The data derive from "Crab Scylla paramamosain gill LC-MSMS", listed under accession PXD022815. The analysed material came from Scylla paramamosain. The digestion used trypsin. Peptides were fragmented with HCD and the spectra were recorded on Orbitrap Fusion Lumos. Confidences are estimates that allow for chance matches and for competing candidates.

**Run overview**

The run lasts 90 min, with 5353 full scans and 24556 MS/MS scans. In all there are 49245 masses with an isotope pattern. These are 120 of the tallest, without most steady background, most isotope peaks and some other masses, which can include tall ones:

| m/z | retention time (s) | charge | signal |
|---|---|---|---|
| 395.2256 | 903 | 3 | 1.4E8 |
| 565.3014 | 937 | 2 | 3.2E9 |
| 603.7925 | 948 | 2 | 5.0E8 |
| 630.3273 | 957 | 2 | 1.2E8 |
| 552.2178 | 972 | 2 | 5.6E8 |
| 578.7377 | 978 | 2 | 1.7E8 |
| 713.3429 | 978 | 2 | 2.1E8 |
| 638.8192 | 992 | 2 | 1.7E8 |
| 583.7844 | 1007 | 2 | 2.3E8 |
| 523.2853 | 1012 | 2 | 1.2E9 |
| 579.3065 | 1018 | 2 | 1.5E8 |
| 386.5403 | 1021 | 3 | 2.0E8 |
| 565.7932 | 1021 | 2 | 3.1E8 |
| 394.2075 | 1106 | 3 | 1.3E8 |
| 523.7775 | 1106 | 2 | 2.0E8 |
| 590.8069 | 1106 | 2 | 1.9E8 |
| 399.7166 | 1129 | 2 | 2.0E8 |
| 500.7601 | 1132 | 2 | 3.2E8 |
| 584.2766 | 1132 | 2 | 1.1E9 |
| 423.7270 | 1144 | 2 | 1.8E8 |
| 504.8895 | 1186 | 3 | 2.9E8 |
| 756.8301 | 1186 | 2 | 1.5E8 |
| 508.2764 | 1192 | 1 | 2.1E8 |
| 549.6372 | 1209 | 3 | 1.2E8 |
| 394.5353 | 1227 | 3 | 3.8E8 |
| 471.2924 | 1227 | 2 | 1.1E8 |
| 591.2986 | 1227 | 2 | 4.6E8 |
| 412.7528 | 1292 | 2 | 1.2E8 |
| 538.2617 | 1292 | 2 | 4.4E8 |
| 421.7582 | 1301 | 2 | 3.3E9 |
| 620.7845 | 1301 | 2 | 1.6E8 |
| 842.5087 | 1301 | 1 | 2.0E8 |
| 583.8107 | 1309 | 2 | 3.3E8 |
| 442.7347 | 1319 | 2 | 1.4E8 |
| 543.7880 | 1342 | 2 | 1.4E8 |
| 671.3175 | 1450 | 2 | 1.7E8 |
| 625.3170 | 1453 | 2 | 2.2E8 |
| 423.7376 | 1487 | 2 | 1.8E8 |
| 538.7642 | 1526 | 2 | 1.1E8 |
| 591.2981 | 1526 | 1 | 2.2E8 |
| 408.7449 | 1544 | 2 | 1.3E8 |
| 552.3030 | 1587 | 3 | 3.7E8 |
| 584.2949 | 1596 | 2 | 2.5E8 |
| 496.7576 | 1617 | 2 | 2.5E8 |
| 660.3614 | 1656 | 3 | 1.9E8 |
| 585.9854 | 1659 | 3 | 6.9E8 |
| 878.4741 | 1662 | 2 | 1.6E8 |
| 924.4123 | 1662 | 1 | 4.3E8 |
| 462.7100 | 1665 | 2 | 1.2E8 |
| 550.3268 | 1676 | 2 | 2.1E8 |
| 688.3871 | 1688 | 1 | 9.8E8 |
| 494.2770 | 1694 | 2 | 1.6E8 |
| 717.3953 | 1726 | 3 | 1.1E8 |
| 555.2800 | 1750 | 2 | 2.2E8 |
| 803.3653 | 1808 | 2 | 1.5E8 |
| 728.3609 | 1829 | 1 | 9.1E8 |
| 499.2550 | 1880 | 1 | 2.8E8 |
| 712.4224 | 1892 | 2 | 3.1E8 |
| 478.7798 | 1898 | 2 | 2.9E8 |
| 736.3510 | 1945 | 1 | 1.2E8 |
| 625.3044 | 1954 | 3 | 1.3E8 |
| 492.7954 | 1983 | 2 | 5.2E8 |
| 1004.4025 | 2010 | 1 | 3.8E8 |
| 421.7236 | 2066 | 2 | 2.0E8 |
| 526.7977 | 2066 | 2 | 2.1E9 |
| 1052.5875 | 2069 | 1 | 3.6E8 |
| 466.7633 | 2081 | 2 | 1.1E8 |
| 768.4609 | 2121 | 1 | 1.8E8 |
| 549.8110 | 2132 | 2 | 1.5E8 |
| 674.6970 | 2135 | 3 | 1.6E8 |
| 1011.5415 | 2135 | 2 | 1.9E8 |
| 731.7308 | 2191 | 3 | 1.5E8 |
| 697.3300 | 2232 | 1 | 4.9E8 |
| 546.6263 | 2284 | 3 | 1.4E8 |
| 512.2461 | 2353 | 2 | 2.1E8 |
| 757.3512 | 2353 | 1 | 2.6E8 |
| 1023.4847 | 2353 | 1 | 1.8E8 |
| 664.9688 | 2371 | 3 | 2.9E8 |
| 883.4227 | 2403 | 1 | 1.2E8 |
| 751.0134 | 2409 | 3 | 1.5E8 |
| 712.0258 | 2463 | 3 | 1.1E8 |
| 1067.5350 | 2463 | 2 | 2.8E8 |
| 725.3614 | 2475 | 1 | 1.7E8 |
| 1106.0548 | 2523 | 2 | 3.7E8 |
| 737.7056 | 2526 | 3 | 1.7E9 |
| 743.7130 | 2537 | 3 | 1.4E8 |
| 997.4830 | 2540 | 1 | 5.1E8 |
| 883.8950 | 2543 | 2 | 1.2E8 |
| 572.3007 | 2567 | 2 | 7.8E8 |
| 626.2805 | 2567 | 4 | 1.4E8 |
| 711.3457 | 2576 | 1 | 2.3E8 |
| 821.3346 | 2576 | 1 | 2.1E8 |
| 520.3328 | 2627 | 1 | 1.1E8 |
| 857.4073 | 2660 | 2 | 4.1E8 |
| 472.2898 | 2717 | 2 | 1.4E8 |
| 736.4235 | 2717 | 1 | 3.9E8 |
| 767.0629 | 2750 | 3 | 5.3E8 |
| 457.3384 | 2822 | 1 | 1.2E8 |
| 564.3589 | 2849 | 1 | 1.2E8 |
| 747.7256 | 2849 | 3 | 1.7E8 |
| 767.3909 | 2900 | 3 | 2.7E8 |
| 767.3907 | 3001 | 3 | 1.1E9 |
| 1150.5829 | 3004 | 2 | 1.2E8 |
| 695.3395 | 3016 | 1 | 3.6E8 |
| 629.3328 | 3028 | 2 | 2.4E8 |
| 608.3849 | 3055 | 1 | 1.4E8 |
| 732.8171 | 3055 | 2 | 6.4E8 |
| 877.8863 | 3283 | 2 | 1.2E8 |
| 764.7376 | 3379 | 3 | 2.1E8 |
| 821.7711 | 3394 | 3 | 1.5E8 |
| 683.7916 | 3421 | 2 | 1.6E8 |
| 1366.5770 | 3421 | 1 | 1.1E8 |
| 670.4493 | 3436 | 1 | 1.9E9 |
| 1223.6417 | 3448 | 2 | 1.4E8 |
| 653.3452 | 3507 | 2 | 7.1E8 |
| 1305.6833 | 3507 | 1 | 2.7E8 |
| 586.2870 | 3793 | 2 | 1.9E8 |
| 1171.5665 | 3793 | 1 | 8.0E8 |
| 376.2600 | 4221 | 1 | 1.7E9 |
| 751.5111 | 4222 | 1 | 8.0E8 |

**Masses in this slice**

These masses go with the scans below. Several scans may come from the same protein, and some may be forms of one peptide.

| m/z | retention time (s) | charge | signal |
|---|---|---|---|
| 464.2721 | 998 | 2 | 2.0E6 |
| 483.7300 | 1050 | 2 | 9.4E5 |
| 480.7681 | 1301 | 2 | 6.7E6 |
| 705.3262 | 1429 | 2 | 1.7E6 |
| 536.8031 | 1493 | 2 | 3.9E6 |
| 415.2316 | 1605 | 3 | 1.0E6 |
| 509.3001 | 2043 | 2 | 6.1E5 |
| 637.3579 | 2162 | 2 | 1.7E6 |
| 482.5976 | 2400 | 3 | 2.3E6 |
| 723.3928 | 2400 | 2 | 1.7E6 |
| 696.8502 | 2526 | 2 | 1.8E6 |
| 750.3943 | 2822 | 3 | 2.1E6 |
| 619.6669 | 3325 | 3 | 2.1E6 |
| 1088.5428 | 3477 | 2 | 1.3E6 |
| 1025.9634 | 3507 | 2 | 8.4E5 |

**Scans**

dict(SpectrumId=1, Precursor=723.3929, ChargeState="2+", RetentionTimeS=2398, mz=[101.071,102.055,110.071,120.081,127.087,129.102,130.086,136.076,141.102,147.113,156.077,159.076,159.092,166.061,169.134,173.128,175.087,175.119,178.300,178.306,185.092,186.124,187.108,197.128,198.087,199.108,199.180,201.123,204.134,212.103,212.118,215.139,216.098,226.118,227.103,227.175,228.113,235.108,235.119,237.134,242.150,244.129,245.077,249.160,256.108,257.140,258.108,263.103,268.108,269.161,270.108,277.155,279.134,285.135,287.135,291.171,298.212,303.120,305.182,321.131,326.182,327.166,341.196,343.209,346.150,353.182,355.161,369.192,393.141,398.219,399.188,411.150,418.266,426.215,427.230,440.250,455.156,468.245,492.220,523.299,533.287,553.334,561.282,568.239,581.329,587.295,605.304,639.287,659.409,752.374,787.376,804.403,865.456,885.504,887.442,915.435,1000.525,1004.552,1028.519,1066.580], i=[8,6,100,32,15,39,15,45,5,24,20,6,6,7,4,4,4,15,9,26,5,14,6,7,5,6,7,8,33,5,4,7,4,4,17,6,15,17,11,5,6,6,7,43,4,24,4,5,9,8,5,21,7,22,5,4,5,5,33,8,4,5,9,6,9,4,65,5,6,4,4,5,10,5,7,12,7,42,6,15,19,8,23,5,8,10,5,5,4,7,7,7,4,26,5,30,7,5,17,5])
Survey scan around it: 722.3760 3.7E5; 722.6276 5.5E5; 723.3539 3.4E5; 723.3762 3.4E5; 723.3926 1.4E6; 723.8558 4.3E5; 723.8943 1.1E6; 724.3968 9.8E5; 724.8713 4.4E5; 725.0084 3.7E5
Best match: YLFHPEQLITGK
P(correct): 99%
Ion assignments:
- 101.071: Imm-Q
- 102.055: Imm-E
- 110.071: Imm-H
- 120.081: Imm-F
- 129.102: y1-H2O
- 130.086: y1-NH3
- 136.076: Imm-Y
- 147.113: y1
- 186.124: y2-H2O
- 187.108: y2-NH3
- 204.134: y2
- 249.160: a2
- 277.155: b2
- 305.182: y3
- 355.161: internal-PEQ
- 398.219: internal-LFH
- 418.266: y4
- 468.245: internal-PEQL
- 492.220: internal-HPEQ
- 533.287: a4
- 561.282: b4
- 581.329: internal-PEQLI
- 659.409: y6
- 787.376: b6
- 885.504: y8
- 887.442: a7
- 915.435: b7
- 1000.525: a8
- 1004.552: y9-H2O
- 1028.519: b8

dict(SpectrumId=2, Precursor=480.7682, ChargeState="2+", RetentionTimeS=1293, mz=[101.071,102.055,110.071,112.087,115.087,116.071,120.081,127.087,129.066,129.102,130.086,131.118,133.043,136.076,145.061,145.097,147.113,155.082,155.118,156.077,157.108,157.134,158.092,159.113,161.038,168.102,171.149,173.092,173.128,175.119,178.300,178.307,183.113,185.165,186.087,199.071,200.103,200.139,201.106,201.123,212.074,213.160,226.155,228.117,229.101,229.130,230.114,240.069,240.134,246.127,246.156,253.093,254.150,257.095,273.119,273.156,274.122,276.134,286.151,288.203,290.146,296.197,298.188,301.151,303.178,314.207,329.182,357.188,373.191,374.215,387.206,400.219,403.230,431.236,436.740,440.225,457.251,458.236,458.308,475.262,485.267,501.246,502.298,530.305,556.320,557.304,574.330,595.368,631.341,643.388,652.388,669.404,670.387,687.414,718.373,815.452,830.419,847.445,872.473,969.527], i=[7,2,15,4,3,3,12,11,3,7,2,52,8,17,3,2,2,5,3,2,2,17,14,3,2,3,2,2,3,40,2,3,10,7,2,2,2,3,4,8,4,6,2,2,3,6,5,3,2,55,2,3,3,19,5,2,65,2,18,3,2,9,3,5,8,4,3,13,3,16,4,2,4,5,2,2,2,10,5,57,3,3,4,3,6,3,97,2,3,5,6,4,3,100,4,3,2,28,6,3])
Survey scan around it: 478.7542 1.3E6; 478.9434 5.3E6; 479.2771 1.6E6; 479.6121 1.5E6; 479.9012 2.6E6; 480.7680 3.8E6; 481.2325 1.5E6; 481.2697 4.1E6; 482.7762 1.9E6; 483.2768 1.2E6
Best match: LC[+57.0215]IVTAGAR
P(correct): 99%
Ion assignments:
- 101.071: internal-AG-CO
- 112.087: Imm-R-NH3
- 129.066: internal-AG
- 133.043: Imm-C(cam)
- 145.097: internal-TA-CO
- 155.082: internal-TA-H2O
- 157.108: y1-H2O
- 158.092: y1-NH3
- 173.092: internal-TA
- 173.128: internal-VT-CO
- 175.119: y1
- 183.113: internal-VT-H2O
- 185.165: internal-IV-CO
- 200.103: internal-AGA
- 201.123: internal-VT
- 213.160: internal-IV
- 229.130: y2-NH3
- 230.114: internal-TAG
- 246.127: a2
- 246.156: y2
- 274.122: b2
- 286.151: y3-NH3
- 296.197: internal-IVT-H2O
- 301.151: internal-TAGA
- 303.178: y3
- 314.207: internal-IVT
- 329.182: internal-VTAG
- 357.188: y4-NH3
- 373.191: internal-C[+57.0215]IV
- 374.215: y4
- 387.206: b3
- 457.251: y5-H2O
- 458.236: y5-NH3
- 475.262: y5
- 556.320: y6-H2O
- 557.304: y6-NH3
- 574.330: y6
- 669.404: y7-H2O
- 670.387: y7-NH3
- 687.414: y7
- 830.419: y8-NH3
- 847.445: y8

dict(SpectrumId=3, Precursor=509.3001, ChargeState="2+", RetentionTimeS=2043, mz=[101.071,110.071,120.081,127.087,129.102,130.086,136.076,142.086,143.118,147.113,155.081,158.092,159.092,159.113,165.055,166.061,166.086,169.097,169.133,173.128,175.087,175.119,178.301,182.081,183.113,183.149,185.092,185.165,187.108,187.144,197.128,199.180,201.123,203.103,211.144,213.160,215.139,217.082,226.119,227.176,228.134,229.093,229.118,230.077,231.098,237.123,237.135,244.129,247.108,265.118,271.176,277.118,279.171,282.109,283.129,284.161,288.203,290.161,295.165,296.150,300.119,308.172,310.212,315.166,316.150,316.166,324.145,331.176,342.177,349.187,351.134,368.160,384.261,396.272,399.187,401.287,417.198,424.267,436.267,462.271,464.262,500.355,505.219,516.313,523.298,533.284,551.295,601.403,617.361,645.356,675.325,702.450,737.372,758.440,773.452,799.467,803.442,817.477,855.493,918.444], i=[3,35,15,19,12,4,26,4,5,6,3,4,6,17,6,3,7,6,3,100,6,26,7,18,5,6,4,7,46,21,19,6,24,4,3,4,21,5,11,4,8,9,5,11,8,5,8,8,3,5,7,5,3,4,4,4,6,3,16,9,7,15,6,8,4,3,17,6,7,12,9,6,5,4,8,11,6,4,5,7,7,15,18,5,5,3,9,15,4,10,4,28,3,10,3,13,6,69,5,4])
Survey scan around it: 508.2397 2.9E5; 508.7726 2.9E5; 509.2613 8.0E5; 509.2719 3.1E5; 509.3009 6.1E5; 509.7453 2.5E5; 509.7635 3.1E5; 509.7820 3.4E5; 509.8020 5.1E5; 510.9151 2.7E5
Best match: SLDTTVILR
P(correct): 99%
Ion assignments:
- 158.092: y1-NH3
- 173.128: a2
- 175.119: y1
- 183.113: b2-H2O
- 201.123: b2
- 271.176: y2-NH3
- 288.203: y2
- 316.150: b3
- 384.261: y3-NH3
- 399.187: b4-H2O
- 401.287: y3
- 417.198: b4
- 500.355: y4
- 601.403: y5
- 702.450: y6
- 799.467: y7-H2O
- 817.477: y7

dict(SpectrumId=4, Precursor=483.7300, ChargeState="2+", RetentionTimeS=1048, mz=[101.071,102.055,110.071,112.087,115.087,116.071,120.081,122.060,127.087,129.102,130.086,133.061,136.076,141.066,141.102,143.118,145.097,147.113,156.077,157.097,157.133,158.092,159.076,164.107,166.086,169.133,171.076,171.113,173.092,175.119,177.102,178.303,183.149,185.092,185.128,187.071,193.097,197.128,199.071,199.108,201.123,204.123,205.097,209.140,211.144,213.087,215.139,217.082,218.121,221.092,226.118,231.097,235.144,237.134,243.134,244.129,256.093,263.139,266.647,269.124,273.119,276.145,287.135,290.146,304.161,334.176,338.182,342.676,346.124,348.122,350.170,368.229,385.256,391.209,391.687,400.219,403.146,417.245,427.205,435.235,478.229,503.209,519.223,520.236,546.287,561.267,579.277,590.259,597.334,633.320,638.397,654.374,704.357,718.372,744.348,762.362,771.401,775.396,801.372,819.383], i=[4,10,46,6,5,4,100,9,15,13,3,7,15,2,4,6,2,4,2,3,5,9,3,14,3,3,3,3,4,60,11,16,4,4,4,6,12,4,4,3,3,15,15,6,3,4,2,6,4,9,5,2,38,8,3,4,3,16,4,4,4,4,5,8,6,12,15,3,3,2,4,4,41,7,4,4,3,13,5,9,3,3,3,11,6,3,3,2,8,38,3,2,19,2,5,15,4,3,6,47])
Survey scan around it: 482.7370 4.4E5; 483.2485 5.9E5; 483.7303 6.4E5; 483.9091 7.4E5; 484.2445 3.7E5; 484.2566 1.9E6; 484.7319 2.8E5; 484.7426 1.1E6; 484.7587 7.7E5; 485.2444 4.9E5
Best match: FGESEIER
P(correct): 99%
Ion assignments:
- 102.055: Imm-E
- 112.087: Imm-R-NH3
- 120.081: Imm-F
- 158.092: y1-NH3
- 175.119: y1
- 177.102: a2
- 205.097: b2
- 287.135: y2-NH3
- 304.161: y2
- 346.124: internal-ESE
- 400.219: y3-NH3
- 403.146: internal-GESE
- 417.245: y3
- 546.287: y4
- 633.320: y5
- 744.348: y6-H2O
- 762.362: y6
- 801.372: y7-H2O
- 819.383: y7

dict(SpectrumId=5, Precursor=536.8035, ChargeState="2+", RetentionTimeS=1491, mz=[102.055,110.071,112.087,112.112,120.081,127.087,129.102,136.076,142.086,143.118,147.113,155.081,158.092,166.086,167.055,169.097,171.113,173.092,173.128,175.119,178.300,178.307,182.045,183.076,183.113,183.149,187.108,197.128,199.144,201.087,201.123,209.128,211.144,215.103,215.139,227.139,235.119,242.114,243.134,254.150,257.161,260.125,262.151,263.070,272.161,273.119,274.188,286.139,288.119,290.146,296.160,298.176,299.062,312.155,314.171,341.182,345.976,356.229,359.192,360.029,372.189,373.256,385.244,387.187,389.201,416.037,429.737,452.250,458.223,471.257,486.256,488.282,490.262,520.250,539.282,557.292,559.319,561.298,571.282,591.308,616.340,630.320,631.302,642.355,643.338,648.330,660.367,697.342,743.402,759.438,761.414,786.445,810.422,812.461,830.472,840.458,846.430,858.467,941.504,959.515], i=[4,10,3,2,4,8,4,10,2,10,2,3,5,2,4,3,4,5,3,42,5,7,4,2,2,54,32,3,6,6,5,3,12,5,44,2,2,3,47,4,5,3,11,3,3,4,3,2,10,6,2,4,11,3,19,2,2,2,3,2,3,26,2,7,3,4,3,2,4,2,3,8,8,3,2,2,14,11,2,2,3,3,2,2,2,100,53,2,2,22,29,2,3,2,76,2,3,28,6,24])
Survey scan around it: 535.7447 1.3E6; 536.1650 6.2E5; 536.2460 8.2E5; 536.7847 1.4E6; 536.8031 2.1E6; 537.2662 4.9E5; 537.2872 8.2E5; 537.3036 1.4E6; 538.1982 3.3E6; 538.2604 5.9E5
Best match: IEAVTADVVR
P(correct): 99%
Ion assignments:
- 102.055: Imm-E
- 112.087: Imm-R-NH3
- 143.118: internal-AV-CO
- 155.081: internal-TA-H2O
- 158.092: y1-NH3
- 171.113: internal-AV
- 173.092: internal-TA
- 173.128: internal-VT-CO
- 175.119: y1
- 183.076: internal-EA-H2O
- 183.113: internal-VT-H2O
- 187.108: internal-DV-CO
- 199.144: internal-VV
- 201.087: internal-EA
- 201.123: internal-VT
- 215.103: internal-DV
- 215.139: a2
- 243.134: b2
- 254.150: internal-AVT-H2O
- 257.161: y2-NH3
- 272.161: internal-AVT
- 274.188: y2
- 286.139: internal-ADV
- 288.119: internal-TAD
- 296.160: b3-H2O
- 314.171: b3
- 356.229: y3-NH3
- 373.256: y3
- 387.187: internal-VTAD
- 471.257: y4-NH3
- 488.282: y4
- 559.319: y5
- 642.355: y6-H2O
- 643.338: y6-NH3
- 660.367: y6
- 759.438: y7
- 812.461: y8-H2O
- 830.472: y8
- 941.504: y9-H2O
- 959.515: y9

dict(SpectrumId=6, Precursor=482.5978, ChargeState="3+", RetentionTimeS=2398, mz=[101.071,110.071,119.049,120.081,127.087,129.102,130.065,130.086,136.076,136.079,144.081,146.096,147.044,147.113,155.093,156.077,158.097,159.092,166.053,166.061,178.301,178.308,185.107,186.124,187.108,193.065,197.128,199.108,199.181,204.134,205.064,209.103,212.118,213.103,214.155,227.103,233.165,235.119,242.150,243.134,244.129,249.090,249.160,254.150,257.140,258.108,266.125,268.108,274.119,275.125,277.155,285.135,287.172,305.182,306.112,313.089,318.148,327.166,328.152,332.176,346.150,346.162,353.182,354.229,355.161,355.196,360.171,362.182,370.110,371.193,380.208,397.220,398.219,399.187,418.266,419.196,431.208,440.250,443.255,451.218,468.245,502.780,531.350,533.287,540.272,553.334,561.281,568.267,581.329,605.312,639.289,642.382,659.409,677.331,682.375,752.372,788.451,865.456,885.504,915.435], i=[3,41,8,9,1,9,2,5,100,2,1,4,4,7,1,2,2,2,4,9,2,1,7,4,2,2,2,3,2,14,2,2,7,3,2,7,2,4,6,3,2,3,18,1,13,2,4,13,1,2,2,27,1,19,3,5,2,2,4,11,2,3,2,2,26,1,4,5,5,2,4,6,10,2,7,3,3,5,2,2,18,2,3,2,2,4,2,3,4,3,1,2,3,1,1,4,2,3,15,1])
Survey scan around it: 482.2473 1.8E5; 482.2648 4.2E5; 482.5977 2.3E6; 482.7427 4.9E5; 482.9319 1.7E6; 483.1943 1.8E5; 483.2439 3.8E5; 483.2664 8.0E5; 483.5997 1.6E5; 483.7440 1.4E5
Same neutral mass as scan 1, in a different charge state and at about the same time. The peaks in common include that scan's b4, b7, y1, y2, y3, y4, y6 and y8.
Best match: YLFHPEQLITGK
P(correct): 99%
Ion assignments:
- 101.071: Imm-Q
- 110.071: Imm-H
- 120.081: Imm-F
- 129.102: y1-H2O
- 130.086: y1-NH3
- 136.076: Imm-Y
- 147.113: y1
- 186.124: y2-H2O
- 187.108: y2-NH3
- 199.108: internal-PE-CO
- 204.134: y2
- 214.155: internal-QL-CO
- 227.103: internal-PE
- 235.119: internal-HP
- 242.150: internal-QL
- 249.160: a2
- 257.140: internal-FH-CO
- 258.108: internal-EQ
- 277.155: b2
- 285.135: internal-FH
- 287.172: y3-H2O
- 305.182: y3
- 353.182: internal-EQL-H2O
- 355.161: internal-PEQ
- 371.193: internal-EQL
- 398.219: internal-LFH
- 418.266: y4
- 443.255: y8++
- 468.245: internal-PEQL
- 502.780: y9-H2O++
- 531.350: y5
- 533.287: a4
- 561.281: b4
- 581.329: internal-PEQLI
- 642.382: y6-NH3
- 659.409: y6
- 682.375: internal-PEQLIT
- 788.451: y7
- 885.504: y8
- 915.435: b7

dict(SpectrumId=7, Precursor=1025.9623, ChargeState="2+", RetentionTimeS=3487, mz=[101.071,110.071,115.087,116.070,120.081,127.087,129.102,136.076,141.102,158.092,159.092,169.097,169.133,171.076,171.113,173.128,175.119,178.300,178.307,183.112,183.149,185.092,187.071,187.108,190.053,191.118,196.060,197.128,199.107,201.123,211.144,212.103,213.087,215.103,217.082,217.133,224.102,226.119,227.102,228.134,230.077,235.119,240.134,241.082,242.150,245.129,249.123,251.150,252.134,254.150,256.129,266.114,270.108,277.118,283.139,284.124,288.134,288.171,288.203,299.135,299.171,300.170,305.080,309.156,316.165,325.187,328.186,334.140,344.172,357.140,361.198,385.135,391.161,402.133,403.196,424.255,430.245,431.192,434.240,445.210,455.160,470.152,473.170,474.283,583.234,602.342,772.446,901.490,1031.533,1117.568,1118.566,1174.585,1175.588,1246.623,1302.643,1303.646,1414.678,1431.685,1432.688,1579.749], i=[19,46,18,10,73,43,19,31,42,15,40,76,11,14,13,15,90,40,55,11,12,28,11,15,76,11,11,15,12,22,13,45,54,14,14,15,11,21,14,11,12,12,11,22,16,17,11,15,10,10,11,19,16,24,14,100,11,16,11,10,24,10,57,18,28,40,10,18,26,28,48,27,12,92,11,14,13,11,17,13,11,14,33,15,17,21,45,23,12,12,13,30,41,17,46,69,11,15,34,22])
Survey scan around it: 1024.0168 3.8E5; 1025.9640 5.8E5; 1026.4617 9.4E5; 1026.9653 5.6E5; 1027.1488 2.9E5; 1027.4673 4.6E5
Best match: [+42.0106]-M[+15.9949]DPAFEGAGSEEGLQIWR
P(correct): 99%
Ion assignments:
- 101.071: Imm-Q
- 120.081: Imm-F
- 158.092: y1-NH3
- 159.092: Imm-W
- 175.119: y1
- 190.053: b1
- 241.082: b2-CH4SO
- 284.124: internal-DPA
- 299.171: internal-GLQ
- 305.080: b2
- 316.165: internal-PAF
- 334.140: internal-FEG
- 344.172: y2-NH3
- 361.198: y2
- 402.133: b3
- 431.192: internal-DPAF
- 445.210: internal-PAFE
- 455.160: b4-H2O
- 473.170: b4
- 474.283: y3
- 602.342: y4
- 772.446: y6
- 901.490: y7
- 1117.568: y9
- 1118.566: y9 iso1
- 1174.585: y10
- 1175.588: y10 iso1
- 1302.643: y12
- 1303.646: y12 iso1
- 1431.685: y13

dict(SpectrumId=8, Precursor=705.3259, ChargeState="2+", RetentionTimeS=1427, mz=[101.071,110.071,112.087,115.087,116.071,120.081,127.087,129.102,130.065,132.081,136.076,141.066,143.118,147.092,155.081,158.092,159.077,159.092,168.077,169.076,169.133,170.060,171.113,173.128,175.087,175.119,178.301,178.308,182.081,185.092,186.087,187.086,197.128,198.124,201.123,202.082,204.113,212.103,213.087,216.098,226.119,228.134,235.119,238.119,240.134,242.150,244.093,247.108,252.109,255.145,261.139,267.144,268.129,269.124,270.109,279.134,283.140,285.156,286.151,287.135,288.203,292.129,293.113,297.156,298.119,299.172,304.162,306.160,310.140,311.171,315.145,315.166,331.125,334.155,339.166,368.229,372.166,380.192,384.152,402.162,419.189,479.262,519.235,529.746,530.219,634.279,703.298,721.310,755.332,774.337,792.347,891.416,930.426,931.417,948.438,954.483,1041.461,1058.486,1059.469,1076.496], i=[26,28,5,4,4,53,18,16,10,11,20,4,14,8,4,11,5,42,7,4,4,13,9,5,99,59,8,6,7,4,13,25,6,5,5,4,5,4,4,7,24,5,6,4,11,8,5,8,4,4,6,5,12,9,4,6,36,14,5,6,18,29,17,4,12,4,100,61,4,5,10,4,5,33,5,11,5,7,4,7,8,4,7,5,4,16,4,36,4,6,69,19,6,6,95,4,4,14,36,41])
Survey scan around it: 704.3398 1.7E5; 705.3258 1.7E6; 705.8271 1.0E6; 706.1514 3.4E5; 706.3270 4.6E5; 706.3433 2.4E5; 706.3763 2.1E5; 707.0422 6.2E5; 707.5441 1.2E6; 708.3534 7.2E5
Best match: FWQGVASSQDER
P(correct): 99%
Ion assignments:
- 101.071: Imm-Q
- 112.087: Imm-R-NH3
- 120.081: Imm-F
- 141.066: internal-AS-H2O
- 143.118: internal-VA-CO
- 158.092: y1-NH3
- 159.077: internal-AS
- 159.092: Imm-W
- 171.113: internal-VA
- 175.119: y1
- 186.087: internal-QG
- 216.098: internal-SQ
- 228.134: internal-GVA
- 244.093: internal-QD
- 285.156: internal-QGV
- 286.151: y2-H2O
- 287.135: y2-NH3
- 304.162: y2
- 306.160: a2
- 315.145: internal-WQ
- 315.166: internal-GVAS
- 331.125: internal-SQD
- 334.155: b2
- 372.166: internal-WQG
- 402.162: y3-NH3
- 419.189: y3
- 519.235: b4
- 529.746: y10-H2O++
- 530.219: y4-NH3
- 634.279: y5
- 703.298: y6-H2O
- 721.310: y6
- 774.337: y7-H2O
- 792.347: y7
- 891.416: y8
- 930.426: y9-H2O
- 931.417: y9-NH3
- 948.438: y9
- 1058.486: y10-H2O
- 1059.469: y10-NH3
- 1076.496: y10

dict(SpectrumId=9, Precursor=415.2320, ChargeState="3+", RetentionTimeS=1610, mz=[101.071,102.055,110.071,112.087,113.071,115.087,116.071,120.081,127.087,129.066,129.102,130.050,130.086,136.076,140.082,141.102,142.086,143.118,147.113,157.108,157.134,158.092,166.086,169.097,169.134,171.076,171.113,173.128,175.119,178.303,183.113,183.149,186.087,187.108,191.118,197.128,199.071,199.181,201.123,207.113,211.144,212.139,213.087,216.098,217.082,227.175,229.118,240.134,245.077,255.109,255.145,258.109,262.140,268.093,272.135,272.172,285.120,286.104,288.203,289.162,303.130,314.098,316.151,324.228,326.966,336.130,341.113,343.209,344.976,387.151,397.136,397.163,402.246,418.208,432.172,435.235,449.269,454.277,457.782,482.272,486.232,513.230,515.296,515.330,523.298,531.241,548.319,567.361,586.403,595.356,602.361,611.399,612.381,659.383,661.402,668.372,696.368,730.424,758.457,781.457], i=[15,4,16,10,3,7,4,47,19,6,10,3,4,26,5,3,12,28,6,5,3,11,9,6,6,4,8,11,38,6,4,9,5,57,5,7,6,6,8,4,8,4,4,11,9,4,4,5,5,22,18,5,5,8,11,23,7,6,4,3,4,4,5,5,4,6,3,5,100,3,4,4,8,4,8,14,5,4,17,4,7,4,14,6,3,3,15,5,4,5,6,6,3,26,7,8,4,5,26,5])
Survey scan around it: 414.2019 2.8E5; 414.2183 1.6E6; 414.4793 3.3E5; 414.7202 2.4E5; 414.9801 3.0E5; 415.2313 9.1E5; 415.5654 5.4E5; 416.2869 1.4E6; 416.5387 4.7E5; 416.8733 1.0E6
Best match: DVDRPLLYPR
P(correct): 99%
Ion assignments:
- 112.087: Imm-R-NH3
- 136.076: Imm-Y
- 157.108: y1-H2O
- 158.092: y1-NH3
- 175.119: y1
- 187.108: a2
- 255.145: y2-NH3
- 272.172: y2
- 324.228: internal-PLL
- 418.208: y3-NH3
- 435.235: y3
- 449.269: y7-NH3++
- 457.782: y7++
- 482.272: internal-DRPL
- 486.232: b4
- 515.296: y8++
- 548.319: y4
- 661.402: y5
- 668.372: a6
- 696.368: b6
- 758.457: y6

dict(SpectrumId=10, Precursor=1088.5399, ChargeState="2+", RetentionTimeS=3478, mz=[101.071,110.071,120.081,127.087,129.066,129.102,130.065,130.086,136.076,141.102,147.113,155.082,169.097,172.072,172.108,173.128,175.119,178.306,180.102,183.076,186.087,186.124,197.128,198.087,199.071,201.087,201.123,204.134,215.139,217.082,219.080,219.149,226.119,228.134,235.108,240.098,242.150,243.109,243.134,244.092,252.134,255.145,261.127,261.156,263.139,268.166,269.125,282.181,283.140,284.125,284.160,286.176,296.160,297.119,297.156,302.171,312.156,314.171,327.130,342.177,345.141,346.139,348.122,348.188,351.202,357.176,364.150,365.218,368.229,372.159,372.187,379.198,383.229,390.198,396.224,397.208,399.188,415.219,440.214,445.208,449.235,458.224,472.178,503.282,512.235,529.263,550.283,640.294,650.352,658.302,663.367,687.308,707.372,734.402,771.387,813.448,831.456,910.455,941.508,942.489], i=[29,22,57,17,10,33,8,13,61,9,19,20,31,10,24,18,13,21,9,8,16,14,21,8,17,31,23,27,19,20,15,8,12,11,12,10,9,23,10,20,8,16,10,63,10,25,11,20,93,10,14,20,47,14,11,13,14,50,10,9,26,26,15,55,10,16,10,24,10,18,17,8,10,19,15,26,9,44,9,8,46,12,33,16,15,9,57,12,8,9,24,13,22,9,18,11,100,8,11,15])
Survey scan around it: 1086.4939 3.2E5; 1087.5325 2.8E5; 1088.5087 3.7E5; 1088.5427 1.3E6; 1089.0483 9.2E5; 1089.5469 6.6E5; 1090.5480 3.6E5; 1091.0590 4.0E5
Best match: [+42.0106]-ASLTDQLM[+15.9949]AEVQPALTTSGGK
P(correct): 99%
Ion assignments:
- 101.071: Imm-Q
- 129.102: y1-H2O
- 130.086: y1-NH3
- 147.113: y1
- 183.076: b2-H2O
- 186.124: y2-H2O
- 201.087: b2
- 204.134: y2
- 261.156: y3
- 282.181: internal-PAL
- 284.160: internal-SLT-H2O
- 286.176: a3
- 296.160: b3-H2O
- 297.156: internal-QPA
- 302.171: internal-SLT
- 314.171: b3
- 327.130: internal-TDQ-H2O
- 345.141: internal-TDQ
- 348.122: internal-M[+15.9949]AE
- 348.188: y4
- 357.176: internal-DQL
- 383.229: internal-PALT
- 396.224: internal-VQPA
- 397.208: b4-H2O
- 415.219: b4
- 449.235: y5
- 458.224: internal-LTDQ
- 512.235: b5-H2O
- 550.283: y6
- 640.294: b6-H2O
- 658.302: b6
- 663.367: y7
- 734.402: y8
- 771.387: b7
- 813.448: y9-H2O
- 831.456: y9
- 941.508: y10-H2O
- 942.489: y10-NH3

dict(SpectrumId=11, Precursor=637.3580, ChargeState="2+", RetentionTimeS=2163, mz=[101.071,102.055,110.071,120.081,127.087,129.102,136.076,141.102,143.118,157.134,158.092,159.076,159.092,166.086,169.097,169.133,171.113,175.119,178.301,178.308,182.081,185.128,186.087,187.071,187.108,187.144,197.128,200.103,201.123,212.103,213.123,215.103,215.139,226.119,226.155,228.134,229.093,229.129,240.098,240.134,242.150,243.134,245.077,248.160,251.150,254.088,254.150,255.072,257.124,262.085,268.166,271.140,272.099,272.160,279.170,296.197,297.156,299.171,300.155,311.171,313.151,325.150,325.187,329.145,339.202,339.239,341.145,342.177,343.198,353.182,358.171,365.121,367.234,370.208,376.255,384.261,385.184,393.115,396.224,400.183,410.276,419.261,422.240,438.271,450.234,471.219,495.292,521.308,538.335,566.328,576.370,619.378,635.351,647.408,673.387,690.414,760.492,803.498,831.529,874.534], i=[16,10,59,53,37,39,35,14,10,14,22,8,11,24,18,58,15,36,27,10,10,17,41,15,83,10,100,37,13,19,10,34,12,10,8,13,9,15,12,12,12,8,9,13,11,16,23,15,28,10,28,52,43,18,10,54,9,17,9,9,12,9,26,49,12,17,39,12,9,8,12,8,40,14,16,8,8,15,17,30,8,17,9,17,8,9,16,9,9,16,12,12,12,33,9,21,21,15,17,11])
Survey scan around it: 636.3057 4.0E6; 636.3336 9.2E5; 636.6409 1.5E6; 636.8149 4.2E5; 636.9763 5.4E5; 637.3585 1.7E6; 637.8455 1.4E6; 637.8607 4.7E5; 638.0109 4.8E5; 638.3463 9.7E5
Best match: DVNAAIASIK[+43.0058]TK
P(correct): 75%
Ion assignments:
- 129.102: y1-H2O
- 187.108: a2
- 215.103: b2
- 248.160: y2
- 329.145: b3
- 400.183: b4
- 419.261: y3
- 471.219: b5
- 521.308: y10-H2O++
- 619.378: y5
- 673.387: y6-NH3
- 690.414: y6
- 803.498: y7
- 874.534: y8

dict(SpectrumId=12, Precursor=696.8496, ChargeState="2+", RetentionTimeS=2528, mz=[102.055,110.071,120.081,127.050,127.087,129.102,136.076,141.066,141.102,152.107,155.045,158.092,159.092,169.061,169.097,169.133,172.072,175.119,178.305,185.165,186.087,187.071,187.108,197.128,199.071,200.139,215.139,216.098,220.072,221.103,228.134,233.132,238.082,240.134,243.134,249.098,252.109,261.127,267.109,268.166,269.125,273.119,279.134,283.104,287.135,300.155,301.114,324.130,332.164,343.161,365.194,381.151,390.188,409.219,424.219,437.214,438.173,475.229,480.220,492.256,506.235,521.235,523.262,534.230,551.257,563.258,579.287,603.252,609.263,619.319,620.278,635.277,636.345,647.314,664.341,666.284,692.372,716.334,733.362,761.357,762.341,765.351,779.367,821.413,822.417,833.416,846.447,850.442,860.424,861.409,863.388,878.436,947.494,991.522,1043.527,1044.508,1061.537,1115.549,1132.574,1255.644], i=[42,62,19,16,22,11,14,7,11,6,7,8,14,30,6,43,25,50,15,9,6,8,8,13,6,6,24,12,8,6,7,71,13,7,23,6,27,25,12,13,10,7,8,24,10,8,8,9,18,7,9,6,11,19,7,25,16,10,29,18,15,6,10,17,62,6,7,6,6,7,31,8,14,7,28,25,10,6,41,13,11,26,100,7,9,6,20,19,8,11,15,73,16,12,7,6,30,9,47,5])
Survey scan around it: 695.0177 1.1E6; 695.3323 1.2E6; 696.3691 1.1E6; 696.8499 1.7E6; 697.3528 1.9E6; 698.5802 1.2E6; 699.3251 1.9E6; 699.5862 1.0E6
Best match: M[+15.9949]IANTIIGSWDR
P(correct): 99%
Ion assignments:
- 158.092: y1-NH3
- 159.092: Imm-W
- 175.119: y1
- 197.128: b2-CH4SO
- 233.132: a2
- 261.127: b2
- 268.166: b3-CH4SO
- 269.125: internal-ANT-H2O
- 273.119: y2-NH3
- 287.135: internal-ANT
- 332.164: b3
- 563.258: y4
- 603.252: y5-NH3
- 620.278: y5
- 716.334: y6-NH3
- 733.362: y6
- 846.447: y7
- 947.494: y8
- 1043.527: y9-H2O
- 1044.508: y9-NH3
- 1061.537: y9
- 1115.549: y10-NH3
- 1132.574: y10

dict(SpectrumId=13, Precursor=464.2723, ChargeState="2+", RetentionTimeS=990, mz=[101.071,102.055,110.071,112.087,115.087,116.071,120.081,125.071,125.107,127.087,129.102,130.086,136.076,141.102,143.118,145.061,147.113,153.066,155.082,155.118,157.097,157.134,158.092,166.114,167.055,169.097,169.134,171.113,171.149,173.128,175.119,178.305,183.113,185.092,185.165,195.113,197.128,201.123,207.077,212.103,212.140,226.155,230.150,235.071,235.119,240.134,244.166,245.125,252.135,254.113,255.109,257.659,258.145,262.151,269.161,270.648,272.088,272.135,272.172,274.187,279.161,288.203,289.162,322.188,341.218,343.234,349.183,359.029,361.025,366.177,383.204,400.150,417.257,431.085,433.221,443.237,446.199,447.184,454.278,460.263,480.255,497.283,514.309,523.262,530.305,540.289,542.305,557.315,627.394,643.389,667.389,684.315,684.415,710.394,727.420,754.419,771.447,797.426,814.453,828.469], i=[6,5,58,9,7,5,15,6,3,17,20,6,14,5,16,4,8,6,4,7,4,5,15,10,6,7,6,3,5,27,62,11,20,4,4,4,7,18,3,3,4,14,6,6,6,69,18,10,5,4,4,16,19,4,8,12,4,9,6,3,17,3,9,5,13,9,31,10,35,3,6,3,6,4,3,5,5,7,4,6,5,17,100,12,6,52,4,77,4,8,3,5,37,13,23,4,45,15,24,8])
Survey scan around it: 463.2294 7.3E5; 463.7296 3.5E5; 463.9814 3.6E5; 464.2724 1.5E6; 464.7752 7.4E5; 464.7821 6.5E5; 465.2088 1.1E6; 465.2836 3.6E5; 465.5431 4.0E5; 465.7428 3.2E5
Best match: LSGLPK[+43.0058]NR
P(correct): 90%
Ion assignments:
- 112.087: Imm-R-NH3
- 158.092: y1-NH3
- 173.128: a2
- 175.119: y1
- 183.113: b2-H2O
- 201.123: b2
- 230.150: a3
- 240.134: b3-H2O
- 258.145: b3
- 270.648: y4-NH3++
- 272.135: y2-NH3
- 279.161: y4++
- 289.162: y2
- 383.204: internal-PK[+43.0058]N
- 443.237: y3-NH3
- 460.263: y3
- 540.289: y4-NH3
- 557.315: y4
- 710.394: y6-NH3
- 727.420: y6
- 797.426: y7-NH3
- 814.453: y7

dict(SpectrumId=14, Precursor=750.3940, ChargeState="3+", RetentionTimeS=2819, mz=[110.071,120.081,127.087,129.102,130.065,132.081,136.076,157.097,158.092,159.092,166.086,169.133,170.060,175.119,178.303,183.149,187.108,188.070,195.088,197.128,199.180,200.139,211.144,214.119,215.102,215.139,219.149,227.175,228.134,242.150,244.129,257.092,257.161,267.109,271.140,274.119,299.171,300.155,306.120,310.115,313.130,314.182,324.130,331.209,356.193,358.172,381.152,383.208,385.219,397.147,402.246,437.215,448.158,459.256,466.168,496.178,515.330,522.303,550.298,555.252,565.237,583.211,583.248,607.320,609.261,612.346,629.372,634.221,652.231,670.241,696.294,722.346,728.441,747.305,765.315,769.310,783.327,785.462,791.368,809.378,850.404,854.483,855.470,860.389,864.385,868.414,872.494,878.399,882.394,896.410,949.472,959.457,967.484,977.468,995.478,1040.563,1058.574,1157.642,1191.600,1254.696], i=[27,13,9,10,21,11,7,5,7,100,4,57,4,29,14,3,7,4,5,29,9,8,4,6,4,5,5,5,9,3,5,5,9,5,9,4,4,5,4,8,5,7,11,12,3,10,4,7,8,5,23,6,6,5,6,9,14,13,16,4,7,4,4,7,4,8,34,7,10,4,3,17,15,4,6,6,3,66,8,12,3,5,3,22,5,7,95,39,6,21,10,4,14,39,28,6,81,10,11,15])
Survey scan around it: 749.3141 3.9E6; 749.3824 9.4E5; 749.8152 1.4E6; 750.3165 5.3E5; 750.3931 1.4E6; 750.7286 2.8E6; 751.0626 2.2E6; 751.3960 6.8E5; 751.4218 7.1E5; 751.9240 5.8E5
Best match: IIGEHGDSSVPVWSGVNIAGVR
P(correct): 99%
Ion assignments:
- 110.071: Imm-H
- 129.102: internal-GV-CO
- 157.097: internal-GV
- 158.092: y1-NH3
- 159.092: Imm-W
- 169.133: internal-VP-CO
- 175.119: y1
- 187.108: internal-SV
- 195.088: internal-HG
- 197.128: internal-VP
- 199.180: a2
- 200.139: internal-NI-CO
- 214.119: internal-VN
- 227.175: b2
- 228.134: internal-NI
- 242.150: internal-IAG
- 244.129: internal-SGV
- 257.161: y2-NH3
- 267.109: internal-EH
- 271.140: internal-GVN
- 274.119: internal-WS
- 299.171: internal-NIA
- 300.155: internal-IGE
- 306.120: internal-GEH-H2O
- 310.115: internal-HGD
- 314.182: y3-NH3
- 324.130: internal-GEH
- 331.209: y3
- 356.193: internal-NIAG
- 358.172: internal-SGVN
- 381.152: internal-GEHG
- 383.208: internal-PVW
- 385.219: y4-NH3
- 397.147: internal-HGDS
- 402.246: y4
- 437.215: internal-IGEH
- 515.330: y5
- 522.303: a5
- 550.298: b5
- 607.320: b6
- 612.346: y6-NH3
- 629.372: y6
- 722.346: b7
- 728.441: y7
- 785.462: y8
- 791.368: b8-H2O
- 809.378: b8
- 854.483: y9-H2O
- 855.470: y9-NH3
- 868.414: a9
- 872.494: y9
- 878.399: b9-H2O
- 896.410: b9
- 967.484: a10
- 977.468: b10-H2O
- 995.478: b10
- 1040.563: y10-H2O
- 1058.574: y10
- 1157.642: y11
- 1191.600: b12
- 1254.696: y12

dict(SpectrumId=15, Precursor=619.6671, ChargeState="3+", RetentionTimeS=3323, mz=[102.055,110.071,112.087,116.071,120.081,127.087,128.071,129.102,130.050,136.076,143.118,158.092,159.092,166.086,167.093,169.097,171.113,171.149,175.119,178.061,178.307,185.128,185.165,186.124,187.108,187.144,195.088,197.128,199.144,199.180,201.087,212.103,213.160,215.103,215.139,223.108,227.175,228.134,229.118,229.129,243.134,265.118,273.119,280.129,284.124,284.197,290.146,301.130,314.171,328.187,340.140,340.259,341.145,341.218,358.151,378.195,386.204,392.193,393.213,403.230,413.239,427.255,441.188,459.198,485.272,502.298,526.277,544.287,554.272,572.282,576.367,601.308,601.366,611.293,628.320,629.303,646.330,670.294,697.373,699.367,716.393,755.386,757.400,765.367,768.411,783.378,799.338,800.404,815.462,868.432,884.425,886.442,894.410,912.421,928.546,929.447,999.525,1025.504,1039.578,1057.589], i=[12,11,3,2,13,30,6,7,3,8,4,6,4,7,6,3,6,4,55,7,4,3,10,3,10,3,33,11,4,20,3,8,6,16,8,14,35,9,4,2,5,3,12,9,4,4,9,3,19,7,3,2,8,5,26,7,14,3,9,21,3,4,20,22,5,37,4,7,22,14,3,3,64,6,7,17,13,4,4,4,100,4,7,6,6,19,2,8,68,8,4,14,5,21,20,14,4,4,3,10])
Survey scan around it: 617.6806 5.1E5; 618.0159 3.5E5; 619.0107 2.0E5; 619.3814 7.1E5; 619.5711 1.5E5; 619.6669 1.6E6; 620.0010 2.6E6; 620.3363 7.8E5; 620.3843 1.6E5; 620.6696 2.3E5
Best match: GHYTIGK[+43.0058]EIVDVVLDR
P(correct): 90%
Ion assignments:
- 102.055: Imm-E
- 110.071: Imm-H
- 112.087: Imm-R-NH3
- 136.076: Imm-Y
- 143.118: internal-IG-CO
- 158.092: y1-NH3
- 167.093: a2
- 171.113: internal-IG
- 171.149: internal-VV-CO
- 175.119: y1
- 185.165: internal-IV-CO
- 187.108: internal-VD-CO
- 187.144: internal-TI-CO
- 195.088: b2
- 197.128: internal-TI-H2O
- 199.144: internal-VV
- 213.160: internal-IV
- 215.103: internal-VD
- 215.139: internal-TI
- 229.118: internal-LD
- 229.129: internal-GK[+43.0058]
- 243.134: internal-EI
- 265.118: internal-YT
- 273.119: y2-NH3
- 290.146: y2
- 301.130: internal-HY
- 314.171: internal-VDV
- 328.187: internal-IVD
- 340.140: b3-H2O
- 358.151: b3
- 386.204: y3-NH3
- 392.193: b7-NH3++
- 403.230: y3
- 413.239: internal-VDVV
- 427.255: internal-IVDV
- 441.188: b4-H2O
- 459.198: b4
- 485.272: y4-NH3
- 502.298: y4
- 544.287: a5
- 554.272: b5-H2O
- 572.282: b5
- 601.308: a6
- 601.366: y5
- 611.293: b6-H2O
- 629.303: b6
- 699.367: y6-NH3
- 716.393: y6
- 783.378: b7-NH3
- 800.404: b7
- 815.462: y7
- 912.421: b8-NH3
- 928.546: y8
- 929.447: b8
- 1025.504: b9-NH3
- 1039.578: y9-H2O
- 1057.589: y9

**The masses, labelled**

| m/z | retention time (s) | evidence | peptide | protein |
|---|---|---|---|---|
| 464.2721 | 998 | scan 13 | LSGLPK[+43.0058]NR | L-lactate dehydrogenase (A0AAW0UXI5) |
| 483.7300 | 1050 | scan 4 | FGESEIER | Mitochondrial-processing peptidase subunit beta (A0AAW0UGF3) |
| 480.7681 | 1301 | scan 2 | LC[+57.0215]IVTAGAR | L-lactate dehydrogenase (A0AAW0UXI5) |
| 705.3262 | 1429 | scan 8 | FWQGVASSQDER | Gelsolin-like domain-containing protein (A0AAW0SQM4) |
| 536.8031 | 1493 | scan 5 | IEAVTADVVR | Mitochondrial-processing peptidase subunit beta (A0AAW0UGF3) |
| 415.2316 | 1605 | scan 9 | DVDRPLLYPR | Gelsolin-like domain-containing protein (A0AAW0SQM4) |
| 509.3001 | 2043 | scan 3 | SLDTTVILR | Gelsolin-like domain-containing protein (A0AAW0SQM4) |
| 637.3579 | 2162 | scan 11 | DVNAAIASIK[+43.0058]TK (uncertain) | Tubulin alpha chain (A0AAW0TYU5), if the peptide is right |
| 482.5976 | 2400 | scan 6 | YLFHPEQLITGK | Tubulin alpha chain (A0AAW0TYU5) |
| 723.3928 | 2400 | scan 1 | YLFHPEQLITGK | Tubulin alpha chain (A0AAW0TYU5) |
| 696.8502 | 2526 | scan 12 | M[+15.9949]IANTIIGSWDR | Mitochondrial-processing peptidase subunit beta (A0AAW0UGF3) |
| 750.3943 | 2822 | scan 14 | IIGEHGDSSVPVWSGVNIAGVR | L-lactate dehydrogenase (A0AAW0UXI5) |
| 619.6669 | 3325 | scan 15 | GHYTIGK[+43.0058]EIVDVVLDR | a variant or close relative of Tubulin alpha chain (A0AAW0TYU5) |
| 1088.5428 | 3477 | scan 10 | [+42.0106]-ASLTDQLM[+15.9949]AEVQPALTTSGGK | L-lactate dehydrogenase (A0AAW0UXI5) |
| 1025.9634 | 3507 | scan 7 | [+42.0106]-M[+15.9949]DPAFEGAGSEEGLQIWR | Gelsolin-like domain-containing protein (A0AAW0SQM4) |

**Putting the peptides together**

- Scans 1, 6 and 15: 2 peptides of Tubulin alpha chain (O3P69_017423, A0AAW0TYU5) or of its close relatives. Scan 11 may belong here too.
- Scans 2, 10, 13 and 14: 4 peptides of L-lactate dehydrogenase (O3P69_000461, A0AAW0UXI5). These scans cover residues 53-73, 142-150, 201-208 and 240-261 of its 383 residues.
- Scans 3, 7, 8 and 9: 4 peptides of Gelsolin-like domain-containing protein (O3P69_013724, A0AAW0SQM4). These scans cover residues 1-18, 455-466, 626-635 and 706-714 of its 790 residues.
- Scans 4, 5 and 12: 3 peptides of Mitochondrial-processing peptidase subunit beta (O3P69_004166, A0AAW0UGF3). These scans cover residues 154-161, 286-297 and 414-423 of its 461 residues.